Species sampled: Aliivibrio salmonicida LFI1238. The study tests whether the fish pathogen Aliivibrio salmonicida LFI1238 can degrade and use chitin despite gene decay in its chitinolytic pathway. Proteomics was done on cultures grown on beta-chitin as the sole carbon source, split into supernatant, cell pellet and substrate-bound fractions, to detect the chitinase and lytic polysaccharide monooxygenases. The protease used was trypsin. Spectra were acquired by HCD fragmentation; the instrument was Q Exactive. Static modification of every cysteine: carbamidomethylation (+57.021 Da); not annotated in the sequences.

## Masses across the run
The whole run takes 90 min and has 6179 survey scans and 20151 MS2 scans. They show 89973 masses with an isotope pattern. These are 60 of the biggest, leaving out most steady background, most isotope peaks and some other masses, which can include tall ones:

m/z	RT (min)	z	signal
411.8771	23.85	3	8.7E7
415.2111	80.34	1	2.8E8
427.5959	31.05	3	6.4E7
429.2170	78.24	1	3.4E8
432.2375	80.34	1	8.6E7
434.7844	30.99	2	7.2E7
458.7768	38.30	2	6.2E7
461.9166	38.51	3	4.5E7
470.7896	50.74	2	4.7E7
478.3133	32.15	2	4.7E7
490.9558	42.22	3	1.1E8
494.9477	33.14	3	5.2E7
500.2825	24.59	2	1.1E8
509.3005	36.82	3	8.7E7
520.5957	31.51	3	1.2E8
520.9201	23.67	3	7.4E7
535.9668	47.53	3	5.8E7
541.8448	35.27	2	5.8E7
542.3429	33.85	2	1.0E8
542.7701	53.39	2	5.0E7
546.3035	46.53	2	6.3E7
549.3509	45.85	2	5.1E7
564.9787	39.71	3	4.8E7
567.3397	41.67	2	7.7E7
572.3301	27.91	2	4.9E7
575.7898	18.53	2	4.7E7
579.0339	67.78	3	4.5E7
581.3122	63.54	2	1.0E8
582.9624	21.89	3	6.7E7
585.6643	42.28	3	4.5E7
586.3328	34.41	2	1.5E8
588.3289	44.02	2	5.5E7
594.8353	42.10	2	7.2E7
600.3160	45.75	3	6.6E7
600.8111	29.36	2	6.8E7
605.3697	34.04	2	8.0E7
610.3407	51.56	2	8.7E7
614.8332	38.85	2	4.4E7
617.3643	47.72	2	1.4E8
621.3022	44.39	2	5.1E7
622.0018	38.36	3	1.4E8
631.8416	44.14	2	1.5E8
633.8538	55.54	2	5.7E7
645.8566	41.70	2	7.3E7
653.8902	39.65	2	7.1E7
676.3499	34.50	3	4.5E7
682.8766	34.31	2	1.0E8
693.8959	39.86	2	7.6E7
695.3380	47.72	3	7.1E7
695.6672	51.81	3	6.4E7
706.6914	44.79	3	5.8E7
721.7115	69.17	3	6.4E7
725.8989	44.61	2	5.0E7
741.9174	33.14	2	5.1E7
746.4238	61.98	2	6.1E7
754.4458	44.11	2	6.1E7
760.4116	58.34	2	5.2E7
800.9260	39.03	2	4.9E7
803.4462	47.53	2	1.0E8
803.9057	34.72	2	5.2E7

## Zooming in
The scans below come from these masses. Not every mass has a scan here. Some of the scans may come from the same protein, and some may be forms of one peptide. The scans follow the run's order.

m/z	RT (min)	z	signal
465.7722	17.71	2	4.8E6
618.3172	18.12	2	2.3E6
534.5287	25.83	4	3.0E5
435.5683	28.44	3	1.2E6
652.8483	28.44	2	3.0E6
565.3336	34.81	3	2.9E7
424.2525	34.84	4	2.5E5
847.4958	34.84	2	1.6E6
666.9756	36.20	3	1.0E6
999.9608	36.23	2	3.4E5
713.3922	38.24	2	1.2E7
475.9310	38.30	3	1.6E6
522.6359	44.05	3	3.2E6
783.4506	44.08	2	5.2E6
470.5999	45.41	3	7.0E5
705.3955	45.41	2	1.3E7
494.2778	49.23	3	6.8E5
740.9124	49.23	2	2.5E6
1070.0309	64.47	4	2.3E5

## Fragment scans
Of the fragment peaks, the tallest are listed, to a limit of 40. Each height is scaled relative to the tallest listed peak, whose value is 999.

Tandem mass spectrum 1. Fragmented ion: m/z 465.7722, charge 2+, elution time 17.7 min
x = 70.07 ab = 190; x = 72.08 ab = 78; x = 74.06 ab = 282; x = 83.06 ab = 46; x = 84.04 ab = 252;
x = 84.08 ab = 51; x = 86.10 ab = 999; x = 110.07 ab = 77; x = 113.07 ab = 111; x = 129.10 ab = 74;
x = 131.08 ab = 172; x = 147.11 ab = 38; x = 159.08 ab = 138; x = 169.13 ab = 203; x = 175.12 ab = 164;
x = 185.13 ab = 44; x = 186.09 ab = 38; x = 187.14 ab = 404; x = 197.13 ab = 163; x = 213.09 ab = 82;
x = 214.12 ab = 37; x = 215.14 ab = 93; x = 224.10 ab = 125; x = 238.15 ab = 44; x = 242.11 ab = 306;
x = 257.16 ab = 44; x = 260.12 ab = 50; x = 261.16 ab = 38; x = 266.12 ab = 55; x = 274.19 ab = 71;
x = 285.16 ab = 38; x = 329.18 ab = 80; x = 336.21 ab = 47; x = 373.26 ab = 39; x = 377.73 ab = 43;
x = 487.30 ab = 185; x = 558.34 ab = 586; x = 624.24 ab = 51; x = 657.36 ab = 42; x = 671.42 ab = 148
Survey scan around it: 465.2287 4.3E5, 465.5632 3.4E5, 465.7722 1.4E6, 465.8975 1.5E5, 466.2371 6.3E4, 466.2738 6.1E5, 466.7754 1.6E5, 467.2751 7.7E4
Peak annotations: imm. V = 72.08; imm. T = 74.06; imm. L/I = 86.10; a2 = 131.08; b2 = 159.08; y1 = 175.12; int. IA = 185.13; int. AN = 186.09; int. TI-CO = 187.14; int. TI-H2O = 197.13; int. NV = 214.12; int. TI = 215.14; b3-H2O = 242.11; y2-NH3 = 257.16; b3 = 260.12; y2 = 274.19; int. ANV = 285.16; y6(2+) = 336.21; y3 = 373.26; y7-H2O(2+) = 377.73; y4 = 487.30; y5 = 558.34; b7 = 657.36; y6 = 671.42
Hits:
#1 ASTIANVVR (99%)
Source protein: ATP synthase subunit alpha (atpA, B6EHT9)

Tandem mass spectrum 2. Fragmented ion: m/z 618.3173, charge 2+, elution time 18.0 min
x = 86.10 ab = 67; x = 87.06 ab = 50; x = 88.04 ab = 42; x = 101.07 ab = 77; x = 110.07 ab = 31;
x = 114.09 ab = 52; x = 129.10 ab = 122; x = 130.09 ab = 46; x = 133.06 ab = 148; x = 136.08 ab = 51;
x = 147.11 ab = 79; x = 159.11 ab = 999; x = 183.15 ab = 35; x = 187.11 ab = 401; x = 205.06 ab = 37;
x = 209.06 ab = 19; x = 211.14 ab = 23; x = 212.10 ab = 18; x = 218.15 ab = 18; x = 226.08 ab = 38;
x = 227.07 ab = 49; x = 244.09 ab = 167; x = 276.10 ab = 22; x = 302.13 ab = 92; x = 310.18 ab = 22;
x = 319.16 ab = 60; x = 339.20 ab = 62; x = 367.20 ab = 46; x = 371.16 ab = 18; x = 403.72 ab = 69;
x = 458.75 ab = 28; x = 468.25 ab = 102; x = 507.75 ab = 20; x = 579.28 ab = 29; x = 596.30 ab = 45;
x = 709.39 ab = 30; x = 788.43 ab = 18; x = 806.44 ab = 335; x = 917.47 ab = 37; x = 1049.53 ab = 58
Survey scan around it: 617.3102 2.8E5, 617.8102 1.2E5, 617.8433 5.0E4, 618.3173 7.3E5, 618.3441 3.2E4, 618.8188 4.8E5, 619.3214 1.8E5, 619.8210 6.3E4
Peak annotations: imm. L/I = 86.10; imm. D = 88.04; imm. Q = 101.07; y1-H2O = 129.10; y1-NH3 = 130.09; imm. Y = 136.08; y1 = 147.11; a2 = 159.11; int. PL-CO = 183.15; b2 = 187.11; int. PL = 211.14; int. DQ = 244.09; b3 = 302.13; y2 = 310.18; int. QPL = 339.20; y3 = 367.20; y7(2+) = 403.72; y8-H2O(2+) = 458.75; y4 = 468.25; y5-NH3 = 579.28; y5 = 596.30; y6 = 709.39; y7-H2O = 788.43; y7 = 806.44; y8-NH3 = 917.47; y9 = 1049.53
Hits:
#1 SVDQPLQTGYK (99%)
Source protein: ATP synthase subunit alpha (atpA, B6EHT9)

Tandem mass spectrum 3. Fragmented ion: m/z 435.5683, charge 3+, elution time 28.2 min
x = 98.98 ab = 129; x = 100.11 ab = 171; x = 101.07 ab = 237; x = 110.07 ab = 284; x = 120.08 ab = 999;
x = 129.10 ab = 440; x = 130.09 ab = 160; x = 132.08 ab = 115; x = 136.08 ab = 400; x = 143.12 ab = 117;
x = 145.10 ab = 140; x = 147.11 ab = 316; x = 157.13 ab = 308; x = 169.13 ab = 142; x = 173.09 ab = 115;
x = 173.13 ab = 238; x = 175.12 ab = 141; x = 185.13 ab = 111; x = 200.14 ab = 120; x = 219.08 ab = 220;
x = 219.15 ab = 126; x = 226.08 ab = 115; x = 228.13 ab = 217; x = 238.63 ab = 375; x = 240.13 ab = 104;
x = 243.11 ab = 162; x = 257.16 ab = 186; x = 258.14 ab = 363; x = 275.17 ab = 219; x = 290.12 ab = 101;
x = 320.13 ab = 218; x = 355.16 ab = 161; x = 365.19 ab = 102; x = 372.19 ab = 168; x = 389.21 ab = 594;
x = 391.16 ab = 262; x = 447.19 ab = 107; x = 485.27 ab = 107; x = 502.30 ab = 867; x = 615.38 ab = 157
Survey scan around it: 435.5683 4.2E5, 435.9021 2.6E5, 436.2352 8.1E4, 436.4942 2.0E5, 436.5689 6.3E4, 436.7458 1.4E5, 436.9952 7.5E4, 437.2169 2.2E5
Peak annotations: imm. Q = 101.07; y1-H2O = 129.10; y1-NH3 = 130.09; a2 = 145.10; y1 = 147.11; b2 = 173.09; y2-H2O = 257.16; y2-NH3 = 258.14; y2 = 275.17; int. AM[Oxidation]A = 290.12; b3 = 320.13; y3-NH3 = 372.19; y3 = 389.21; b4 = 391.16; int. M[Oxidation]AID = 447.19; y4-NH3 = 485.27; y4 = 502.30; y5 = 615.38
Hits:
#1 TAM[Oxidation]AIDAIINQK (99%)
Source protein: ATP synthase subunit alpha (atpA, B6EHT9)

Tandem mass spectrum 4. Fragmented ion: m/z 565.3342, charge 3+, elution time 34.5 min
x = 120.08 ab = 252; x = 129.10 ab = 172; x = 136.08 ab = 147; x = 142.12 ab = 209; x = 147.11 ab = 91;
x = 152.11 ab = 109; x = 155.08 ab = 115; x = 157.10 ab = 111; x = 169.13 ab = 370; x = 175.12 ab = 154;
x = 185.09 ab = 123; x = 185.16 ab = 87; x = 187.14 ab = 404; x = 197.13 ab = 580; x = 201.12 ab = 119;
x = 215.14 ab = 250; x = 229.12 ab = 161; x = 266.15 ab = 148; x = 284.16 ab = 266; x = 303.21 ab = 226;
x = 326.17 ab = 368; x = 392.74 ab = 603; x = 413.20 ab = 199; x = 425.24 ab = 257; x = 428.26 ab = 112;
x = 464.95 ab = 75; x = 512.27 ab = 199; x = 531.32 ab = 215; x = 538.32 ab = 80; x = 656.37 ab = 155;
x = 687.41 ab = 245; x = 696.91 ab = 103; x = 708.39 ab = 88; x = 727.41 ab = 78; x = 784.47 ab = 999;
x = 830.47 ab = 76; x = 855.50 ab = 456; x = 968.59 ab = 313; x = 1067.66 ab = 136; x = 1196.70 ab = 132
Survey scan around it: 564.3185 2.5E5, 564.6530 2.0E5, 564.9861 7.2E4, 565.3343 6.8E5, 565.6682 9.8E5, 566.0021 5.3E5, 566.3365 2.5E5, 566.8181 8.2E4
Peak annotations: y1-H2O = 129.10; y1 = 147.11; int. PG = 155.08; int. GV = 157.10; int. SP = 185.09; a2 = 187.14; b2-H2O = 197.13; int. VE-CO = 201.12; b2 = 215.14; int. VE = 229.12; b3-H2O = 284.16; y2 = 303.21; int. PVE = 326.17; y7(2+) = 392.74; int. SPVE = 413.20; int. PVEV = 425.24; y8(2+) = 428.26; y13(3+) = 464.95; y4 = 531.32; int. PVEVI = 538.32; y6 = 687.41; y13(2+) = 696.91; b7-H2O = 708.39; y7 = 784.47; y8 = 855.50; y9 = 968.59; y10 = 1067.66; y11 = 1196.70
Hits:
#1 LTSPVEVIAPGVIDRK (99%)
Source protein: ATP synthase subunit alpha (atpA, B6EHT9)

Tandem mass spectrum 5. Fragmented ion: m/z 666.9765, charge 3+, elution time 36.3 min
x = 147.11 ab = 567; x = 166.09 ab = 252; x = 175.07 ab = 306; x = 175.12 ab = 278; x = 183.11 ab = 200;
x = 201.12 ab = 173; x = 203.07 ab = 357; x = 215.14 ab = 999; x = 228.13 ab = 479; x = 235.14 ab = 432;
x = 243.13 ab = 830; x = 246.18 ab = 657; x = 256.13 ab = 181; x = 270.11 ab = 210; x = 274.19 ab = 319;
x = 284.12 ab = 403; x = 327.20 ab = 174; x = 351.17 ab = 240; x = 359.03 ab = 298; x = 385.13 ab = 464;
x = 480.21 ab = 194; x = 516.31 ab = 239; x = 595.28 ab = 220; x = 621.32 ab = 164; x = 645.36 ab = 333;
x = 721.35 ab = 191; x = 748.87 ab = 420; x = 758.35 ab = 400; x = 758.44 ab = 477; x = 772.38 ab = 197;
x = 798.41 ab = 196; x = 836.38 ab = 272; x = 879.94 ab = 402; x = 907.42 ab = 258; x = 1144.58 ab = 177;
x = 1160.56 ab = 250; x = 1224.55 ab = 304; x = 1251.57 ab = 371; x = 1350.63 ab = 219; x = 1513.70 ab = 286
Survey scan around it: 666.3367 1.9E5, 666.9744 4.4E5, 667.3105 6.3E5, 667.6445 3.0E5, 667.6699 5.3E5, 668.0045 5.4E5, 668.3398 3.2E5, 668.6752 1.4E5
Peak annotations: y1 = 147.11; a2 = 175.07; b2 = 203.07; int. VGA = 228.13; b3-H2O = 284.12; int. VGAV = 327.20; y3 = 351.17; y4 = 480.21; y6 = 721.35; y7-CH4SO = 772.38; y7 = 836.38; y8 = 907.42; y11-CH4SO = 1160.56; y11 = 1224.55
Hits:
#1 DSVGAVVM[Oxidation]GPYADLQEGM[Oxidation]K (90%)
Source protein: ATP synthase subunit alpha (atpA, B6EHT9)

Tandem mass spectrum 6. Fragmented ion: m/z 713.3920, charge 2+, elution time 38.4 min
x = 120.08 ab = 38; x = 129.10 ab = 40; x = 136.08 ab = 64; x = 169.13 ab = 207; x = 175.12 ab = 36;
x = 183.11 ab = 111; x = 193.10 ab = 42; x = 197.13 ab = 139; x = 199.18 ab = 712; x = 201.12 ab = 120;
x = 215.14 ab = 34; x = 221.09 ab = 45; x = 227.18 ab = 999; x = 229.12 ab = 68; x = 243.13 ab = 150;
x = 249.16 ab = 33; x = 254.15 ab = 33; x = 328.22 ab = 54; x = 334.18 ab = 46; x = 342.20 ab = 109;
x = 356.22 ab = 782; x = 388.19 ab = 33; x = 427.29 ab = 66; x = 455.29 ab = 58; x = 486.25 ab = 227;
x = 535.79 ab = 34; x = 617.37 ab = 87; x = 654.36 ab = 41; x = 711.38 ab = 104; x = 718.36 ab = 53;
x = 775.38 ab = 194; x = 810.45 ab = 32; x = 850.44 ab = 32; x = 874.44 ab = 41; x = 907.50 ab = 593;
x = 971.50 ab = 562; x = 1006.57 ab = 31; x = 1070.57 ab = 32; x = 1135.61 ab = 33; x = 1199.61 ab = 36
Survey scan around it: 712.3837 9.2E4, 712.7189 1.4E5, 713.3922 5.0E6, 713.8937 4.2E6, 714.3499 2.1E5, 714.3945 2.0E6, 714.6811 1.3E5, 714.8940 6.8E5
Peak annotations: int. VP-CO = 169.13; y1 = 175.12; int. VP = 197.13; a2 = 199.18; int. EV-CO = 201.12; int. LE-CO = 215.14; b2 = 227.18; int. EV = 229.12; int. LE = 243.13; int. PVG = 254.15; a3 = 328.22; int. LEV = 342.20; b3 = 356.22; y7(2+) = 388.19; a4 = 427.29; b4 = 455.29; y9(2+) = 486.25; y10(2+) = 535.79; y6-CH4SO = 654.36; y7-CH4SO = 711.38; y6 = 718.36; y7 = 775.38; y8-CH4SO = 810.45; y8 = 874.44; y9-CH4SO = 907.50; y9 = 971.50; y10-CH4SO = 1006.57; y10 = 1070.57; y11-CH4SO = 1135.61; y11 = 1199.61
Hits:
#1 ILEVPVGPEM[Oxidation]LGR (99%)
Source protein: ATP synthase subunit alpha (atpA, B6EHT9)

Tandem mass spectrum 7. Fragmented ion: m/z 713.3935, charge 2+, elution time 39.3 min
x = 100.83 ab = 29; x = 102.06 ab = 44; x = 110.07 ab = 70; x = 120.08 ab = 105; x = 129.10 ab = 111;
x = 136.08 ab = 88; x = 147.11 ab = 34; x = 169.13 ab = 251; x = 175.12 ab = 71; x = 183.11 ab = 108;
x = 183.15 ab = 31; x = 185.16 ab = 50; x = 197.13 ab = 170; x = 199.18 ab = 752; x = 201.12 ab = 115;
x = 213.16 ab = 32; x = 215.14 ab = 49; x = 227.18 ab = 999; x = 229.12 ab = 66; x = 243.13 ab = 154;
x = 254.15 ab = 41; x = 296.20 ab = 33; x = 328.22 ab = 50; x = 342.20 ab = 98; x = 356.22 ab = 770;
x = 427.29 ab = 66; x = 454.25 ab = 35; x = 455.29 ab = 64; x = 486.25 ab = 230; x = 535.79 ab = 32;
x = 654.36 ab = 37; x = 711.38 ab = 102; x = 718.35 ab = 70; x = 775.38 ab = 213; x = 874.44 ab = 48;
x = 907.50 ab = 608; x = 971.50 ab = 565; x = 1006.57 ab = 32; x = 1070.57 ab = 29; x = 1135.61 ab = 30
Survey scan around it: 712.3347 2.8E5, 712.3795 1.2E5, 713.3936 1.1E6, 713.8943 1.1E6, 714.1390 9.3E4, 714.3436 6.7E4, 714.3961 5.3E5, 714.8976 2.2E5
Same precursor as scan 6. The peaks in common include scan 6's y1, y6, y7, y8, y9, y9(2+), y10 and y10(2+).
Peak annotations: imm. E = 102.06; int. VP-CO = 169.13; y1 = 175.12; int. VP = 197.13; a2 = 199.18; int. EV-CO = 201.12; int. LE-CO = 215.14; b2 = 227.18; int. EV = 229.12; int. LE = 243.13; int. PVG = 254.15; int. VPV = 296.20; a3 = 328.22; int. LEV = 342.20; b3 = 356.22; a4 = 427.29; y9-CH4SO(2+) = 454.25; b4 = 455.29; y9(2+) = 486.25; y10(2+) = 535.79; y6-CH4SO = 654.36; y7-CH4SO = 711.38; y6 = 718.35; y7 = 775.38; y8 = 874.44; y9-CH4SO = 907.50; y9 = 971.50; y10-CH4SO = 1006.57; y10 = 1070.57; y11-CH4SO = 1135.61
Hits:
#1 ILEVPVGPEM[Oxidation]LGR (99%)
Source protein: ATP synthase subunit alpha (atpA, B6EHT9)

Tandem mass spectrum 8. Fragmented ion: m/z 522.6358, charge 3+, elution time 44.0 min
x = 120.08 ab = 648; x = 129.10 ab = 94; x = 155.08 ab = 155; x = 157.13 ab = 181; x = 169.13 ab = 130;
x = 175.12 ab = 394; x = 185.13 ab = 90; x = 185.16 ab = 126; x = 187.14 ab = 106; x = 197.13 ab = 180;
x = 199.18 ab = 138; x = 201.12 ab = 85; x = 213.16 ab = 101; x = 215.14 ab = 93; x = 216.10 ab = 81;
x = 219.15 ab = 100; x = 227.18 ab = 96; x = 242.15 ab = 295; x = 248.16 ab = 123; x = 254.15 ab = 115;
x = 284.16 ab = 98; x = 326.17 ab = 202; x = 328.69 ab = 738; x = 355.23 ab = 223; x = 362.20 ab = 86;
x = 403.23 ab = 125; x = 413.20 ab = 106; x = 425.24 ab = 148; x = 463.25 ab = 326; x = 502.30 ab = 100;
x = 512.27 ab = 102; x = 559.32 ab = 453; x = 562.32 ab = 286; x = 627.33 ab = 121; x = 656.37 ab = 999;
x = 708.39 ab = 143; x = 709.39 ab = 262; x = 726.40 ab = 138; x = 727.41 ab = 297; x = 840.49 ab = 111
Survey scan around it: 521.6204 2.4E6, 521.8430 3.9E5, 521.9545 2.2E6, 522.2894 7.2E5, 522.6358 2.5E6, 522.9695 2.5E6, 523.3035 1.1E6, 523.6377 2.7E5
Compared with scan 4, the neutral mass is about 128.10 Da lighter. Shared peaks include that scan's b2. Shifted by that mass, divided by the ion's charge: that scan's y2 to 175.12 (y1 here), y4 to 403.23 (y3 here), y6 to 559.32 (y5 here), y7 to 656.37 (y6 here), y7(2+) to 328.69 (y6(2+) here).
Peak annotations: int. PG = 155.08; int. IA-CO = 157.13; y1 = 175.12; int. IA = 185.13; int. VI-CO = 185.16; a2 = 187.14; b2-H2O = 197.13; int. VI = 213.16; b2 = 215.14; int. PGV = 254.15; b3-H2O = 284.16; int. PVE = 326.17; y6(2+) = 328.69; y3 = 403.23; int. SPVE = 413.20; int. PVEV = 425.24; y4 = 502.30; y5 = 559.32; b6 = 627.33; y6 = 656.37; b7-H2O = 708.39; b7 = 726.40; y7 = 727.41; y8 = 840.49
Hits:
#1 LTSPVEVIAPGVIDR (99%)
Source protein: ATP synthase subunit alpha (atpA, B6EHT9)
Likely interfering peptide: IQLVGDDLFVTNTK (3+, m/z 521.62): b2 = 242.15; y2 = 248.16; b3 = 355.23; y3 = 362.20; y4 = 463.25; y5 = 562.32; y6 = 709.39

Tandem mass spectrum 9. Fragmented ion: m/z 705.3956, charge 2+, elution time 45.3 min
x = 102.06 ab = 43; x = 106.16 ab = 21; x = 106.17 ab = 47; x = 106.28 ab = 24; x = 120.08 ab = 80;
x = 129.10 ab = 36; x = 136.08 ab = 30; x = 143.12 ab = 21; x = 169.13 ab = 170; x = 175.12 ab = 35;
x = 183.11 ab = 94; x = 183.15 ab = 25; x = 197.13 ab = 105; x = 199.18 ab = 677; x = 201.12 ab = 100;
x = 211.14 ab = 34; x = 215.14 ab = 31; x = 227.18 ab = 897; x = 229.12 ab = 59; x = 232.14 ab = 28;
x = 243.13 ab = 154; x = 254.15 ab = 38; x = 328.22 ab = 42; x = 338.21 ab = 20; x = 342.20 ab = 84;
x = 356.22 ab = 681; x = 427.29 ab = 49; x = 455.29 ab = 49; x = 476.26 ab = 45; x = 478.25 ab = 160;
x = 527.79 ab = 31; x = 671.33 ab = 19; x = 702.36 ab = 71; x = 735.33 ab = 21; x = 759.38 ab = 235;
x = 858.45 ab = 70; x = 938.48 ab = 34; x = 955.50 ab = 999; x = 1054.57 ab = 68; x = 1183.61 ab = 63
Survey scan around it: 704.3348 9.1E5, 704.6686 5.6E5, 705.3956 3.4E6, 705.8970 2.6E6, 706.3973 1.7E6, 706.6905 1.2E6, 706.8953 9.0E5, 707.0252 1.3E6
Against scan 6, the neutral mass is about 15.99 Da lighter. The peaks in common include that scan's b2, b3, b4 and y1. Shifted by that mass, divided by the ion's charge: scan 6's y6 to 702.36, y7 to 759.38, y8 to 858.45, y9 to 955.50, y9(2+) to 478.25.
Peak annotations: imm. E = 102.06; int. VP-CO = 169.13; y1 = 175.12; int. VP = 197.13; a2 = 199.18; int. EV-CO = 201.12; int. LE-CO = 215.14; b2 = 227.18; int. EV = 229.12; y2 = 232.14; int. LE = 243.13; int. PVG = 254.15; a3 = 328.22; b3-H2O = 338.21; int. LEV = 342.20; b3 = 356.22; a4 = 427.29; b4 = 455.29; y4 = 476.26; y9(2+) = 478.25; y10(2+) = 527.79; y6 = 702.36; y7 = 759.38; y8 = 858.45; y9-NH3 = 938.48; y9 = 955.50; y10 = 1054.57; y11 = 1183.61
Hits:
#1 ILEVPVGPEMLGR (99%)
Source protein: ATP synthase subunit alpha (atpA, B6EHT9)

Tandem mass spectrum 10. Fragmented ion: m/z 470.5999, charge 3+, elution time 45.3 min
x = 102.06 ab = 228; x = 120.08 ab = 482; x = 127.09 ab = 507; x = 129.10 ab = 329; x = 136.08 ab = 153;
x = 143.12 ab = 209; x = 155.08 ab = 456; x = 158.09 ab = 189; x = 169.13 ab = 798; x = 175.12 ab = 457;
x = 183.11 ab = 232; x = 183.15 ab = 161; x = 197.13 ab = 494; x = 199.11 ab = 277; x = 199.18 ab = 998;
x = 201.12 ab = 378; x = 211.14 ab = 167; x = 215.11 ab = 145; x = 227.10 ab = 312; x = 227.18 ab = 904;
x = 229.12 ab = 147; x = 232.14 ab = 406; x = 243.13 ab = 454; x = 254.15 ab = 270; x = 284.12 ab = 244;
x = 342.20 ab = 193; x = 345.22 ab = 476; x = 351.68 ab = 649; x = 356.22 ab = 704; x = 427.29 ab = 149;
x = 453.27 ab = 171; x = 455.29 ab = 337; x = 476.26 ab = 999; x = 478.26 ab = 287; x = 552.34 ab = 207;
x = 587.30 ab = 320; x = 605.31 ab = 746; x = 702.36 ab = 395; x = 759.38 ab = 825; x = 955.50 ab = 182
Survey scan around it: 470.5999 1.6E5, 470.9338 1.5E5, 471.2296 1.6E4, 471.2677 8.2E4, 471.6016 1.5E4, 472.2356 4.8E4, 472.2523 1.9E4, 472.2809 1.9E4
The same neutral mass as scan 9, in a different charge state and at about the same time. Shared peaks include that scan's b4, y1, y2, y4, y6, y7, y9 and y9(2+).
Peak annotations: imm. E = 102.06; int. GP-CO = 127.09; int. GP = 155.08; y1-NH3 = 158.09; int. VP-CO = 169.13; y1 = 175.12; int. VP = 197.13; int. PE-CO = 199.11; a2 = 199.18; int. EV-CO = 201.12; y2-NH3 = 215.11; int. PE = 227.10; b2 = 227.18; int. EV = 229.12; y2 = 232.14; int. LE = 243.13; int. PVG = 254.15; int. GPE = 284.12; int. LEV = 342.20; y3 = 345.22; y6(2+) = 351.68; b3 = 356.22; a4 = 427.29; b4 = 455.29; y4 = 476.26; y9(2+) = 478.26; b5 = 552.34; y5-H2O = 587.30; y5 = 605.31; y6 = 702.36; y7 = 759.38; y9 = 955.50
Hits:
#1 ILEVPVGPEMLGR (99%)
Source protein: ATP synthase subunit alpha (atpA, B6EHT9)

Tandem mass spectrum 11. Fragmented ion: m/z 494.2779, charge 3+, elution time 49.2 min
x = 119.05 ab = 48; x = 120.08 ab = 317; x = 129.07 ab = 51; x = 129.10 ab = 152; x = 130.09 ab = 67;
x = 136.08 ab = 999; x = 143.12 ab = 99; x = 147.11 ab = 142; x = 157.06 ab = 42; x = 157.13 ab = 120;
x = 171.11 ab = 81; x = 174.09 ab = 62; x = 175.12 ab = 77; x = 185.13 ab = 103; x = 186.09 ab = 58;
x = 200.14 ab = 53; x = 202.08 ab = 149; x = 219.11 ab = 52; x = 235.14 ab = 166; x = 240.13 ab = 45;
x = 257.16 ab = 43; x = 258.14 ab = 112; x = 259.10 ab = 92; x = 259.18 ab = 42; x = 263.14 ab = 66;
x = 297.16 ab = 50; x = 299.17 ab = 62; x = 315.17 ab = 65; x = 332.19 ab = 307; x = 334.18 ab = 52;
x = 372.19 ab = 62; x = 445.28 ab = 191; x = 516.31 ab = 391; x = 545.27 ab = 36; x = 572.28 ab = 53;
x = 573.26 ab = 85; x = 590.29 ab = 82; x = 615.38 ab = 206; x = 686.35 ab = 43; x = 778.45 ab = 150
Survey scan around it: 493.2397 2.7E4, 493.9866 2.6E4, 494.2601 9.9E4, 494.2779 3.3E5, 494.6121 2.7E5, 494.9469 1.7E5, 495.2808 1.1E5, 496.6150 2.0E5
Peak annotations: imm. F = 120.08; y1-H2O = 129.10; y1-NH3 = 130.09; imm. Y = 136.08; int. GI-CO = 143.12; y1 = 147.11; int. AI-CO = 157.13; int. GI = 171.11; a2 = 174.09; int. AI = 185.13; int. GQ = 186.09; b2 = 202.08; int. FA = 219.11; int. YV-CO = 235.14; y2-H2O = 257.16; y2-NH3 = 258.14; b3 = 259.10; int. YV = 263.14; int. IGQ = 299.17; y3-NH3 = 315.17; y3 = 332.19; int. YVA = 334.18; b4 = 372.19; y4 = 445.28; y5 = 516.31; b6-H2O = 572.28; b6-NH3 = 573.26; b6 = 590.29; y6 = 615.38; b7-NH3 = 686.35; y7 = 778.45
Hits:
#1 NSGIFAIYVAIGQK (99%)
Source protein: ATP synthase subunit alpha (atpA, B6EHT9)

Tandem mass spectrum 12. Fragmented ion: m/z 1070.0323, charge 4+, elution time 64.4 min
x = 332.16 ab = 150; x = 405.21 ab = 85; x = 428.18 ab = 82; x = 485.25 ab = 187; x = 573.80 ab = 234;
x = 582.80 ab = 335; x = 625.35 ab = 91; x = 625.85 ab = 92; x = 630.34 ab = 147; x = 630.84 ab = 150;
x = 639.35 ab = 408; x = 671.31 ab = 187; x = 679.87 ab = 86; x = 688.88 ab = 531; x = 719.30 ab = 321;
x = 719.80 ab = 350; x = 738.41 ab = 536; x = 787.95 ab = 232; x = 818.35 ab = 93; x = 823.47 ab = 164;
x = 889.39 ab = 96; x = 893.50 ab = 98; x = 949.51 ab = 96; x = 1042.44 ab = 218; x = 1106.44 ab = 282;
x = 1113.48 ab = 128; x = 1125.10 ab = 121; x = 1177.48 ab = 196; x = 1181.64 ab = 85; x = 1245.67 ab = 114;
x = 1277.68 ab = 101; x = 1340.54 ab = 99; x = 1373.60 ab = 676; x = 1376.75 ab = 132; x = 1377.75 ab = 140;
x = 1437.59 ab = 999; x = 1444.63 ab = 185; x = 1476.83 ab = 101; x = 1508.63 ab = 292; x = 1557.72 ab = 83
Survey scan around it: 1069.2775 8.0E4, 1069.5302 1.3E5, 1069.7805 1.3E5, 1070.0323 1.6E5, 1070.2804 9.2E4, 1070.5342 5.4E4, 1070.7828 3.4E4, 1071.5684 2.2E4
Peak annotations: int. APY = 332.16; int. LQY = 405.21; y3 = 485.25; b11-H2O(2+) = 573.80; b11(2+) = 582.80; b12-H2O(2+) = 630.34; b12-H2O(2+) 13C = 630.84; b12(2+) = 639.35; y5 = 671.31; b13-H2O(2+) = 679.87; b13(2+) = 688.88; y12(2+) = 719.30; y12(2+) 13C = 719.80; b14(2+) = 738.41; b15(2+) = 787.95; y6 = 818.35; b16(2+) = 823.47; y7 = 889.39; b18-H2O(2+) = 893.50; b9 = 949.51; y9-CH4SO = 1042.44; y9 = 1106.44; y10-CH4SO = 1113.48; b23(2+) = 1125.10; y10 = 1177.48; b24(2+) = 1181.64; b25(2+) = 1245.67; b12 = 1277.68; y11 = 1340.54; y12-CH4SO = 1373.60; b13 = 1376.75; b13 13C = 1377.75; y12 = 1437.59; y13-CH4SO = 1444.63; y13 = 1508.63; y14-CH4SO = 1557.72
Hits:
#1 KLEEHGALANTIVVVASASESAALQYLAPYAGCAM[Oxidation]GEYFR at M+3 (90%)
Source protein: ATP synthase subunit alpha (atpA, B6EHT9)

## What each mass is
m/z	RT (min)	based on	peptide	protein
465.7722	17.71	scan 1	ASTIANVVR	atpA
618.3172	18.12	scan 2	SVDQPLQTGYK	atpA
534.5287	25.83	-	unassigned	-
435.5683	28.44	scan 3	TAM[Oxidation]AIDAIINQK	atpA
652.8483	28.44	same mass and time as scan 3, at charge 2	TAM[Oxidation]AIDAIINQK	atpA
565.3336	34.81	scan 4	LTSPVEVIAPGVIDRK	atpA
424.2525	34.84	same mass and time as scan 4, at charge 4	LTSPVEVIAPGVIDRK	atpA
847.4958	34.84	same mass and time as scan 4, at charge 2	LTSPVEVIAPGVIDRK	atpA
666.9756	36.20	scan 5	DSVGAVVM[Oxidation]GPYADLQEGM[Oxidation]K	atpA
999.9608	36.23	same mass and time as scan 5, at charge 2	DSVGAVVM[Oxidation]GPYADLQEGM[Oxidation]K	atpA
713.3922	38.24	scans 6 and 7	ILEVPVGPEM[Oxidation]LGR	atpA
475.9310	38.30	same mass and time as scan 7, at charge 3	ILEVPVGPEM[Oxidation]LGR	atpA
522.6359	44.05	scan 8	LTSPVEVIAPGVIDR	atpA
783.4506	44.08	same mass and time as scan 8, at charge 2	LTSPVEVIAPGVIDR	atpA
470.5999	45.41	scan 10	ILEVPVGPEMLGR	atpA
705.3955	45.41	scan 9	ILEVPVGPEMLGR	atpA
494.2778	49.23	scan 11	NSGIFAIYVAIGQK	atpA
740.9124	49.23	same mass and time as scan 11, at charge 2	NSGIFAIYVAIGQK	atpA
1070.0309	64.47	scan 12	KLEEHGALANTIVVVASASESAALQYLAPYAGCAM[Oxidation]GEYFR at M+3	atpA

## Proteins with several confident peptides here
- Scans 1, 2, 3, 4, 5, 6, 7, 8, 9, 10, 11 and 12: 9 peptides of ATP synthase subunit alpha (atpA, B6EHT9). These scans cover residues 69-87, 94-106, 125-151 and 176-250 of its 513 residues.